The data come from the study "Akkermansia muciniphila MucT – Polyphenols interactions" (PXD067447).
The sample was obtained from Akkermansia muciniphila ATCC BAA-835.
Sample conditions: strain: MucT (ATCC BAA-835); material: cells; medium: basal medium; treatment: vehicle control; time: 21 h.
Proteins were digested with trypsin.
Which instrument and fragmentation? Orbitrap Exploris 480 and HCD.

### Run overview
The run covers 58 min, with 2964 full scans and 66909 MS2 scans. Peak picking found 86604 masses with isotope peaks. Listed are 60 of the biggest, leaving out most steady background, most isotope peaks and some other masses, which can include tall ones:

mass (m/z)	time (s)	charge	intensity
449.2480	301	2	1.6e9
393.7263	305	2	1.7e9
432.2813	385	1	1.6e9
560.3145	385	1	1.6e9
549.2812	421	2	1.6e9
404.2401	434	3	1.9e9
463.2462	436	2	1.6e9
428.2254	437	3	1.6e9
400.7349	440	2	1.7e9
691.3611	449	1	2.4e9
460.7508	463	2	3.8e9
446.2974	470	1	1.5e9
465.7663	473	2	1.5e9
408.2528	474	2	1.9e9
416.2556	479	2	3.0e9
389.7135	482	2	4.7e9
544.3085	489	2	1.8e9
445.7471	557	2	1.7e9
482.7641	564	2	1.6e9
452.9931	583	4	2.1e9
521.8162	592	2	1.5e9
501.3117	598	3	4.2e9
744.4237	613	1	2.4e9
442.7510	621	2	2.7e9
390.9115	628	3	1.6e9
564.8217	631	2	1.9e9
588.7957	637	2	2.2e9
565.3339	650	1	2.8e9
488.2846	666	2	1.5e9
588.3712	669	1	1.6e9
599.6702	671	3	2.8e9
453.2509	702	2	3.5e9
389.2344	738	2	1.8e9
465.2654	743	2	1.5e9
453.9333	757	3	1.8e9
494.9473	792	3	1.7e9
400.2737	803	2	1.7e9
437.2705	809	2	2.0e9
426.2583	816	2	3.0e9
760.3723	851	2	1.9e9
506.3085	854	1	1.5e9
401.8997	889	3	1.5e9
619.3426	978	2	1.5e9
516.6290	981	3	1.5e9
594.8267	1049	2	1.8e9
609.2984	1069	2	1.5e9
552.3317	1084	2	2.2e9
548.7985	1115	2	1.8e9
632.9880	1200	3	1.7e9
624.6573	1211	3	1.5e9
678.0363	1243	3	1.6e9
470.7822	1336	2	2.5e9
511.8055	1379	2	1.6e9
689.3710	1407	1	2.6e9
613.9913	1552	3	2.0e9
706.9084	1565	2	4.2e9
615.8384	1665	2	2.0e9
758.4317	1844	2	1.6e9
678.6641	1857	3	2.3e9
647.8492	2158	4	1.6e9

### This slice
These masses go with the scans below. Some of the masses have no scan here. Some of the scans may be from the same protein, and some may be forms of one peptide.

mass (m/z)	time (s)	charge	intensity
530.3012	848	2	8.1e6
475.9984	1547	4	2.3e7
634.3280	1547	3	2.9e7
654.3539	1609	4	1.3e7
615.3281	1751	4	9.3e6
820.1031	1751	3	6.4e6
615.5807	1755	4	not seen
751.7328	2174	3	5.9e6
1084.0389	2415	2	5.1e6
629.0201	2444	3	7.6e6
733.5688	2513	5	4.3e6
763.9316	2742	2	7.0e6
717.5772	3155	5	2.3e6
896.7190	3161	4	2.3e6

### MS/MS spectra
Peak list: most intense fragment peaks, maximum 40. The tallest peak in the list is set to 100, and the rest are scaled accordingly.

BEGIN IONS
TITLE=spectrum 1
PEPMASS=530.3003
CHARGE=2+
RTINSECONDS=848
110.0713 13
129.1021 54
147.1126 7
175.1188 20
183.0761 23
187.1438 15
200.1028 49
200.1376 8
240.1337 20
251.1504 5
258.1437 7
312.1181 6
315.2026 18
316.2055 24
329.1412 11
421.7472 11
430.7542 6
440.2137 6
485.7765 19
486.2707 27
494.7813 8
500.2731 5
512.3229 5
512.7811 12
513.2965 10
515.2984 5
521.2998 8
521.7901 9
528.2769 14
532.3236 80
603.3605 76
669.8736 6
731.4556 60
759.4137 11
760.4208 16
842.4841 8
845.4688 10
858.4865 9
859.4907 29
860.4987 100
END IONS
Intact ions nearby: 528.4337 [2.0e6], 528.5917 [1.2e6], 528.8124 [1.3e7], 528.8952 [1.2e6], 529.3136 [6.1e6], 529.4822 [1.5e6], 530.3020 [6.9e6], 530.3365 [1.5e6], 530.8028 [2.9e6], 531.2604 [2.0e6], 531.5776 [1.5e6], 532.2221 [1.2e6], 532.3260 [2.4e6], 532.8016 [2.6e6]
First choice: AQEKAPLFR
Confidence: 99%
Other candidates: -
Ion assignments:
860.50: y(7)
532.32: y(4)
603.36: y(5)
731.46: y(6)
200.10: b(2)
486.27: y(8)-17^2
183.08: b(2)-17
175.12: y(1)
240.13: int. EK-18
485.78: y(8)-18^2
528.28: b(5)
329.14: b(3)
421.75: y(7)-18^2
521.79: p-17^2
521.30: p-18^2
842.48: y(7)-18
494.78: y(8)^2
200.14: int. KA
258.14: int. EK
440.21: b(4)-17
430.75: y(7)^2
312.12: b(3)-17
515.30: y(4)-17

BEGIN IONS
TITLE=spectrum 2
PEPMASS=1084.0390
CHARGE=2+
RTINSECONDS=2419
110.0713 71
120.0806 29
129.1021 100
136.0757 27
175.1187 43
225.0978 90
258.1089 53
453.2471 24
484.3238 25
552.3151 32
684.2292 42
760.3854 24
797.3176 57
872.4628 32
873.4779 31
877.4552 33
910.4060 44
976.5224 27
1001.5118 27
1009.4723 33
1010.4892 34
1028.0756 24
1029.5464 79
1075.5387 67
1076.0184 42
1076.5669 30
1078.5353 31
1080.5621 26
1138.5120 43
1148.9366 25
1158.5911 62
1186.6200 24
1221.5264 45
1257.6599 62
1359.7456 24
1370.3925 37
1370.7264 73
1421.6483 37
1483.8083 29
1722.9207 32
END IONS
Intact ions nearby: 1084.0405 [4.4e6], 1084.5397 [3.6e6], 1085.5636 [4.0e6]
First choice: HGDECAALLVEPLLQGSAGMR
Confidence: 90%
Other candidates: -
Ion assignments:
1029.55: y(10)
1370.73: y(13)
110.07: imm H
1075.54: p-17^2
1158.59: y(11)
1257.66: y(12)
797.32: b(8)
910.41: b(9)
175.12: y(1)
1138.51: b(11)
684.23: b(7)
1009.47: b(10)
1483.81: y(14)

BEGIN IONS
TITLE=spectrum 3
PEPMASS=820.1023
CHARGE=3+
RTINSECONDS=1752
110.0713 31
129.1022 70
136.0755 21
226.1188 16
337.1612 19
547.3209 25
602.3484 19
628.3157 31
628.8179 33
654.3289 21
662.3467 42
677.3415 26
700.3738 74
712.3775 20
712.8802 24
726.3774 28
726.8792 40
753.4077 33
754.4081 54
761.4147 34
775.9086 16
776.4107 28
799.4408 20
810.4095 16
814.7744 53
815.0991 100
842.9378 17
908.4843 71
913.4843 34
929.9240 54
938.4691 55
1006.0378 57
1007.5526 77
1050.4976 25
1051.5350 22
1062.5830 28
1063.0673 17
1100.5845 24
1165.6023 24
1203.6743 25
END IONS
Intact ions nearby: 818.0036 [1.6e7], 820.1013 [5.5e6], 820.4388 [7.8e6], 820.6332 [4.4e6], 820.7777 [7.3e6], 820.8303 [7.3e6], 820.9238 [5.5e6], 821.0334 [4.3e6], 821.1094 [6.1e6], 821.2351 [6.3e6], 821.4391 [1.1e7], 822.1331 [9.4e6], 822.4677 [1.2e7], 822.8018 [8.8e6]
First choice: MKKDIHPQYNPVVFVDITTGR
Confidence: 90%
Other candidates: -
Ion assignments:
1007.55: y(9)
908.48: y(8)
662.35: y(6)
726.88: b(12)^2 13C
761.41: y(7)
753.41: b(6)
628.82: b(10)^2 13C
628.32: b(10)^2
110.07: imm H
776.41: b(13)^2 13C
726.38: b(12)^2
1203.67: y(11)
547.32: y(5)
136.08: imm Y
775.91: b(13)^2

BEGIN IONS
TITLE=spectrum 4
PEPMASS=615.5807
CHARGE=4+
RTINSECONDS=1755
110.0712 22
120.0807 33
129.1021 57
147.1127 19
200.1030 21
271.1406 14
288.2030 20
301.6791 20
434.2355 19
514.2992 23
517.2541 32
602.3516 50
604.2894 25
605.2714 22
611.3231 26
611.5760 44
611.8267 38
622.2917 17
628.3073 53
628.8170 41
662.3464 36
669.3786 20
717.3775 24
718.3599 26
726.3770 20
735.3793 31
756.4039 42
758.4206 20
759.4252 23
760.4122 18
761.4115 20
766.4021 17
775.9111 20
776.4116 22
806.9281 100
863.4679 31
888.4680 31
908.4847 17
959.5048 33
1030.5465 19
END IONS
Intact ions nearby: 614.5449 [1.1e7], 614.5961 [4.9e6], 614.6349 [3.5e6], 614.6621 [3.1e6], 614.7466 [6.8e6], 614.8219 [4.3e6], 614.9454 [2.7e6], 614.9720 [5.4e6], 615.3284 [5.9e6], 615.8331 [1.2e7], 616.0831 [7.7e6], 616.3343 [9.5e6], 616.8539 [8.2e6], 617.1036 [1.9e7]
First choice: MKKDIHPQYNPVVFVDITTGR isolated at M+1
Confidence: 90%
Other candidates: -
Ion assignments:
662.35: y(6)
120.08: imm F
717.38: b(12)-18^2
776.41: y(20)^3
110.07: imm H
761.41: y(7)
775.91: b(13)^2
726.38: b(12)^2
434.24: y(4)
908.48: y(8)

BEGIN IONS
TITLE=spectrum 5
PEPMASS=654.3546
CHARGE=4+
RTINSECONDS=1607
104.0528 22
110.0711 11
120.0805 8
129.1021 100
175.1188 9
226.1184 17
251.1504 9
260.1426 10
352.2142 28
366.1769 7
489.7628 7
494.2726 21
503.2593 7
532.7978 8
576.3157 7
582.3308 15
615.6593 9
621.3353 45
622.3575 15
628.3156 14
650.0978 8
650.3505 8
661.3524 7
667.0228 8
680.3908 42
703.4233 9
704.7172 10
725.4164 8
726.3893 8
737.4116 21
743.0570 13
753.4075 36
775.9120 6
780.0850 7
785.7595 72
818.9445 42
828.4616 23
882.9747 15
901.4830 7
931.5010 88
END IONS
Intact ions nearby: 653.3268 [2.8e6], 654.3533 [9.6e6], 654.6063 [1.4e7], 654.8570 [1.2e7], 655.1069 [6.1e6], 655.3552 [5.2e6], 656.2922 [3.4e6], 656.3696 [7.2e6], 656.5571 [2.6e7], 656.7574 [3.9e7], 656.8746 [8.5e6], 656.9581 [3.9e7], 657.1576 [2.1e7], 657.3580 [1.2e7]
Relative to scan 3, this peptide measures about 156.10 Da heavier. Recurring here: scan 3's b(6), b(10)^2 and b(13)^2. Shifted by that mass: that scan's y(5) to 703.42 (y(6) here).
First choice: MKKDIHPQYNPVVFVDITTGRR
Confidence: 99%
Other candidates: -
Ion assignments:
931.50: y(16)^2
785.76: y(20)^3
621.34: y(16)^3
818.94: y(14)^2
680.39: y(12)^2
753.41: b(6)
352.21: y(6)^2
828.46: y(21)^3
104.05: imm M
494.27: int. KDIH
737.41: y(13)^2
226.12: int. PQ
882.97: y(15)^2
582.33: y(10)^2
628.32: b(10)^2
743.06: b(19)^3
110.07: imm H
704.72: y(18)^3
260.14: b(2)
251.15: int. IH
175.12: y(1)
703.42: y(6)
667.02: y(17)^3
650.35: p-17^4 13C
532.80: y(9)^2
120.08: imm F
650.10: p-17^4
725.42: a(6)
366.18: int. DIH
489.76: b(8)^2
775.91: b(13)^2

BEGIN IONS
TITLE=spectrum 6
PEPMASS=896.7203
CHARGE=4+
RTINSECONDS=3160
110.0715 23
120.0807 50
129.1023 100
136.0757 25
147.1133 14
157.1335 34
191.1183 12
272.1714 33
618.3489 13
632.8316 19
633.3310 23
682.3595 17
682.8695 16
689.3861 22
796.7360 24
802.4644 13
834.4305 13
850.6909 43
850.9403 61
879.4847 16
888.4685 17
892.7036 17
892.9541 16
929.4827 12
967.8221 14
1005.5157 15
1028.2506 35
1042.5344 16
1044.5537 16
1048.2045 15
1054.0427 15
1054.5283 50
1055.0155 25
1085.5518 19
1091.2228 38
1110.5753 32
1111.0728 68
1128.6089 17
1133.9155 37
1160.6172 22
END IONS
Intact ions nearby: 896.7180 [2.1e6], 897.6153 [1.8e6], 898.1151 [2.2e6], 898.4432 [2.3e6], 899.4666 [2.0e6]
First choice: AIKEQLDSLEHVIFANFSHRPAITLCEELMK isolated at M+1
Confidence: 55%
Other candidates: -
Ion assignments:
129.10: y(1)-18
1111.07: y(19)^2 13C
120.08: imm F
157.13: a(2)
1110.58: y(19)^2
633.33: b(11)^2 13C
110.07: imm H
632.83: b(11)^2
682.36: b(12)^2
1054.04: y(18)^2
147.11: y(1)

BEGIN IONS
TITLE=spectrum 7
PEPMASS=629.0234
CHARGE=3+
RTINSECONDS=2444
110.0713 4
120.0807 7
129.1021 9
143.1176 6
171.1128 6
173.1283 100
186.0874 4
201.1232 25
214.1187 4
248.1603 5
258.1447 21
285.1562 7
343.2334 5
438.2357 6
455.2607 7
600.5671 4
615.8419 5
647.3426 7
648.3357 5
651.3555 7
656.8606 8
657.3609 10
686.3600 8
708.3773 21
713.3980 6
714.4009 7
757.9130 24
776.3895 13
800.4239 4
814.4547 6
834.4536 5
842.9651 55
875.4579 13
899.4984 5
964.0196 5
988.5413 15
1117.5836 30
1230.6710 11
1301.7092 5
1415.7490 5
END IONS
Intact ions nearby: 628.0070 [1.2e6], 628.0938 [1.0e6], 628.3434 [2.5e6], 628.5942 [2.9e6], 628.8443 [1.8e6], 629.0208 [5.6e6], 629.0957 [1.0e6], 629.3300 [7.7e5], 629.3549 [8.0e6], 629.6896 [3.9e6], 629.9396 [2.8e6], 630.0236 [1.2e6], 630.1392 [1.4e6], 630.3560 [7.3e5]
First choice: SLGLVNAIELVENRETK
Confidence: 90%
Other candidates: -
Ion assignments:
173.13: a(2)
842.97: y(15)^2
1117.58: y(9)
201.12: b(2)
757.91: y(13)^2
708.38: y(12)^2
258.14: b(3)
988.54: y(8)
875.46: y(7)
776.39: y(6)
1230.67: y(10)
129.10: y(1)-18
647.34: y(5)
285.16: int. VNA
651.36: y(11)^2
814.45: y(14)^2
143.12: int. LG-28
438.24: y(7)^2
171.11: int. LG
248.16: y(2)
615.84: y(10)^2
1301.71: y(11)
834.45: y(15)-17^2
899.50: y(16)^2
1415.75: y(12)
214.12: int. VN
186.09: int. NA

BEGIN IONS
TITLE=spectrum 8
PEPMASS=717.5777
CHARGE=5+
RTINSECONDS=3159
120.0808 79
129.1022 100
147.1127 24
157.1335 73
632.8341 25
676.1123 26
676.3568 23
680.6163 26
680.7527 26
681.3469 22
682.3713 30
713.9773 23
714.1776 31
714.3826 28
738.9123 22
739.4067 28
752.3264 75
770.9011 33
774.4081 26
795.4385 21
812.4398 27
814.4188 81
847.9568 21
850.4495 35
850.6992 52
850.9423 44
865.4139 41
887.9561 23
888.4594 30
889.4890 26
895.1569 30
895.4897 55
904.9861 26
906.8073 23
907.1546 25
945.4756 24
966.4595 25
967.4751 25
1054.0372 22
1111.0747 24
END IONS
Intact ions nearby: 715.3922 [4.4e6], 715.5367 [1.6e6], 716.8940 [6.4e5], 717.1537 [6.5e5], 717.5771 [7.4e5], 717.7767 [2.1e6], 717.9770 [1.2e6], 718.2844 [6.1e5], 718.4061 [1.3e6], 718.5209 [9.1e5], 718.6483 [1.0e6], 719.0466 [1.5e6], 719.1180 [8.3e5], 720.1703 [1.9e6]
First choice: AIKEQLDSLEHVIFANFSHRPAITLCEELMK isolated at M+1
Confidence: 90%
Other candidates: -
Ion assignments:
129.10: y(1)-18
814.42: y(14)^2
120.08: imm F
752.33: y(6)
157.13: a(2)
865.41: y(7)
770.90: y(13)^2
714.18: p-17^5 13C
682.37: b(12)^2
888.46: y(15)^2 13C
714.38: p-17^5 13C2
812.44: b(14)^2
904.99: b(16)^2
966.46: y(8)
632.83: b(11)^2
967.48: y(25)^3
147.11: y(1)
713.98: p-17^5
887.96: y(15)^2
906.81: b(24)^3
738.91: b(13)^2
1054.04: y(18)^2
847.96: b(15)^2

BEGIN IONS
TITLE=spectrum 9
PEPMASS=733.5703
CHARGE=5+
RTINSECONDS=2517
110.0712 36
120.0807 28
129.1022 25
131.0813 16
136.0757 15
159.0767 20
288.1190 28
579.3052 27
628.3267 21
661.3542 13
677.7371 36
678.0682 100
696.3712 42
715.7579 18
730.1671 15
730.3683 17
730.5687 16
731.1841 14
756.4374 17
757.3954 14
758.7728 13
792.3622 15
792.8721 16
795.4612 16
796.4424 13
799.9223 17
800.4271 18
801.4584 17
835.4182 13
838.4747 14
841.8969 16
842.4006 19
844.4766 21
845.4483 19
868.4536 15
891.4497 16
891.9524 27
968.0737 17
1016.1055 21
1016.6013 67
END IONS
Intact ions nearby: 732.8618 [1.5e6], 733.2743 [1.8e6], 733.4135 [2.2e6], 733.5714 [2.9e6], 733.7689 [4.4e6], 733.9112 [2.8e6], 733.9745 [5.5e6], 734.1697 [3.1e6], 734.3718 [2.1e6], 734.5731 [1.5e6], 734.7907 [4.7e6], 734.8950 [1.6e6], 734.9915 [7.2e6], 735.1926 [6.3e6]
First choice: STVRSPKTEVIDGVEHFVVSCGITSDSHPFFTGK
Confidence: 60%
Other candidates: -
Ion assignments:
696.37: y(6)
110.07: imm H
120.08: imm F
579.31: b(16)^3
129.10: y(1)-18
628.33: b(17)^3
842.40: y(16)^2 13C
800.43: b(15)^2 13C
730.37: p-17^5 13C
756.44: b(7)
799.92: b(15)^2
730.57: p-17^5 13C2
841.90: y(16)^2
730.17: p-17^5
868.45: b(16)^2
792.36: y(15)^2
661.35: b(18)^3

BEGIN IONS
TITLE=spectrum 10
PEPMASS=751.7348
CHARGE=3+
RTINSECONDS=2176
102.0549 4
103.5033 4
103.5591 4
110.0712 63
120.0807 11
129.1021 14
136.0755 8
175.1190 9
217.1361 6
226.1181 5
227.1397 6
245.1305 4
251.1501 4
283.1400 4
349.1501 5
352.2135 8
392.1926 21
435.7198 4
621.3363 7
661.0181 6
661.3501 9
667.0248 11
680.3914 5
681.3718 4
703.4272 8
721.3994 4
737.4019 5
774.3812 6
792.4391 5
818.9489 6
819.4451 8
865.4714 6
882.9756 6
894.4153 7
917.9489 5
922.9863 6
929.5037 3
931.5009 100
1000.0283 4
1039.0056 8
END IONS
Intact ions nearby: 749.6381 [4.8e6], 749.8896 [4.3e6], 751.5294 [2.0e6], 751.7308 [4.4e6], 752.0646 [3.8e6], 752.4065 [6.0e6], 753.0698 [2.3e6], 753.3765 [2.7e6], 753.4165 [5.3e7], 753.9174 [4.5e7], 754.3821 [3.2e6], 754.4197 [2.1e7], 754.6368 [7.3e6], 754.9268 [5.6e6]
First choice: [Delta:H(2)C(2)]-DIHPQYNPVVFVDITTGRR
Confidence: 35%
Other candidates: -
Ion assignments:
931.50: y(16)^2
110.07: imm H
392.19: b(3)
120.08: imm F
667.02: y(17)^3
175.12: y(1)
352.21: y(6)^2
819.45: y(14)^2 13C
136.08: imm Y
703.43: y(6)
621.34: y(16)^3
894.42: b(7)
227.14: a(2)
818.95: y(14)^2
922.99: y(16)-17^2
882.98: y(15)^2
737.40: y(13)^2
680.39: y(12)^2
226.12: int. PQ
251.15: int. IH
1000.03: y(17)^2
245.13: b(4)^2

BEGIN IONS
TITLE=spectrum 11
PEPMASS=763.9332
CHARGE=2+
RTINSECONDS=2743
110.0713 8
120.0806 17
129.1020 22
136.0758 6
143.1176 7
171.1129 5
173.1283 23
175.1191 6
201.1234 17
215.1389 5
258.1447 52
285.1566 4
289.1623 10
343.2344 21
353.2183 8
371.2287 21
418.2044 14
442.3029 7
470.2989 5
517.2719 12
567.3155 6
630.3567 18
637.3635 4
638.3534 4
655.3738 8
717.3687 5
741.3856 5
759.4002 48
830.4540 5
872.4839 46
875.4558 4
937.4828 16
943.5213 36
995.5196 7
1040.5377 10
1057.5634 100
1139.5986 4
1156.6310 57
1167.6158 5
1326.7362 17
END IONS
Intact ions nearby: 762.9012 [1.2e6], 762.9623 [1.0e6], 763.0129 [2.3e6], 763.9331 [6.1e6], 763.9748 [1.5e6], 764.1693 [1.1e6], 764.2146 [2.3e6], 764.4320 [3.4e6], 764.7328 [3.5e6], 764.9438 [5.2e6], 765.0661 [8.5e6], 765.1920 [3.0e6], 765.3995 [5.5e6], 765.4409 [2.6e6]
Against scan 7, this peptide measures about 358.20 Da lighter. Shared peaks include that scan's b(2) and b(3). Shifted by that mass: that scan's y(7) to 517.27 (y(4) here), y(8) to 630.36 (y(5) here), y(9) to 759.40 (y(6) here), y(10) to 872.48 (y(7) here), y(11) to 943.52 (y(8) here).
First choice: SLGLVNAIELVENR
Confidence: 99%
Other candidates: -
Ion assignments:
1057.56: y(9)
1156.63: y(10)
258.14: b(3)
759.40: y(6)
872.48: y(7)
943.52: y(8)
173.13: a(2)
371.23: b(4)
343.23: a(4)
630.36: y(5)
1326.74: y(12)
201.12: b(2)
418.20: y(3)
517.27: y(4)
289.16: y(2)
1040.54: y(9)-17
353.22: b(4)-18
655.37: b(7)
143.12: int. LG-28
442.30: a(5)
175.12: y(1)
567.32: b(6)-17
171.11: int. LG
470.30: b(5)
741.39: y(6)-18
638.35: b(7)-17
285.16: int. VNA
637.36: b(7)-18
1139.60: y(10)-17

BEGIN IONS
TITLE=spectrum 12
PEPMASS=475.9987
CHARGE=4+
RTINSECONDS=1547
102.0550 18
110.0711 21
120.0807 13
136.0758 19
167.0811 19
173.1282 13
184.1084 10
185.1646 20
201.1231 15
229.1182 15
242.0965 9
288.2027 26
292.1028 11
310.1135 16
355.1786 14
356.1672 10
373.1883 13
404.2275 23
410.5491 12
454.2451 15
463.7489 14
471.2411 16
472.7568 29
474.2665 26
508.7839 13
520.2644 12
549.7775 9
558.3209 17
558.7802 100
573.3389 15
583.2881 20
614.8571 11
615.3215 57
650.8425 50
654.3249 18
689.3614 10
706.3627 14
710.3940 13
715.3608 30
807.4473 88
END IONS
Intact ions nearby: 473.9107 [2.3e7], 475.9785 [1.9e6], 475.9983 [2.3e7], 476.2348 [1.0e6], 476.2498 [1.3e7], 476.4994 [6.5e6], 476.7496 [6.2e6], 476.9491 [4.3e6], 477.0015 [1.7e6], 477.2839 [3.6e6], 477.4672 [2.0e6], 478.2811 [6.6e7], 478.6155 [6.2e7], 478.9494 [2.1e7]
First choice: QMIVEALGDHPHVGEIR
Confidence: 99%
Other candidates: -
Ion assignments:
558.78: y(10)^2
807.45: y(7)
615.32: y(11)^2
650.84: y(12)^2
715.36: y(13)^2
472.76: y(8)^2
474.27: y(4)
288.20: y(2)
404.23: y(7)^2
110.07: imm H
583.29: b(5)-18
654.32: b(6)-18
102.06: imm E
310.11: int. GDH
573.34: y(5)
201.12: int. VE-28
454.25: b(4)-18
229.12: int. VE
355.18: b(3)-18
463.75: y(8)-18^2
706.36: y(13)-18^2
710.39: y(6)
373.19: b(3)
410.55: y(11)^3
356.17: b(3)-17
242.10: b(2)-18
549.78: y(10)-18^2

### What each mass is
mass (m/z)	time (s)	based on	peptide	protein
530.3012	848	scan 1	AQEKAPLFR	bioA
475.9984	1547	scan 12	QMIVEALGDHPHVGEIR	bioA
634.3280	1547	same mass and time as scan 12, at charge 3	QMIVEALGDHPHVGEIR	bioA
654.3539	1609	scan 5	MKKDIHPQYNPVVFVDITTGRR	50S ribosomal protein L31 (B2UKX9)
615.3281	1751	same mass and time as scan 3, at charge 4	MKKDIHPQYNPVVFVDITTGR	50S ribosomal protein L31 (B2UKX9)
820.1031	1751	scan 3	MKKDIHPQYNPVVFVDITTGR	50S ribosomal protein L31 (B2UKX9)
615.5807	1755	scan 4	MKKDIHPQYNPVVFVDITTGR isolated at M+1	50S ribosomal protein L31 (B2UKX9)
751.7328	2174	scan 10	[Delta:H(2)C(2)]-DIHPQYNPVVFVDITTGRR (only a guess)	50S ribosomal protein L31 (B2UKX9), if the peptide is right
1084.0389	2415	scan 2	HGDECAALLVEPLLQGSAGMR	bioA
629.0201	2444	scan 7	SLGLVNAIELVENRETK	bioA
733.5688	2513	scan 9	STVRSPKTEVIDGVEHFVVSCGITSDSHPFFTGK (uncertain)	50S ribosomal protein L31 (B2UKX9), if the peptide is right
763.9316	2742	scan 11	SLGLVNAIELVENR	bioA
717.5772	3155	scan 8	AIKEQLDSLEHVIFANFSHRPAITLCEELMK isolated at M+1	bioA
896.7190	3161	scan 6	AIKEQLDSLEHVIFANFSHRPAITLCEELMK isolated at M+1 (uncertain)	bioA, if the peptide is right

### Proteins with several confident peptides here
- Scans 1, 2, 7, 8, 11 and 12: 6 peptides of Adenosylmethionine-8-amino-7-oxononanoate aminotransferase (bioA, B2UNW1). These scans cover residues 70-100, 210-230 and 347-389 of its 449 residues. Scan 6 may belong here too.
- Scans 3, 4 and 5: 2 peptides of 50S ribosomal protein L31 (Amuc_1430, B2UKX9). These scans cover residues 19-40 of its 109 residues. Scans 9 and 10 may belong here too.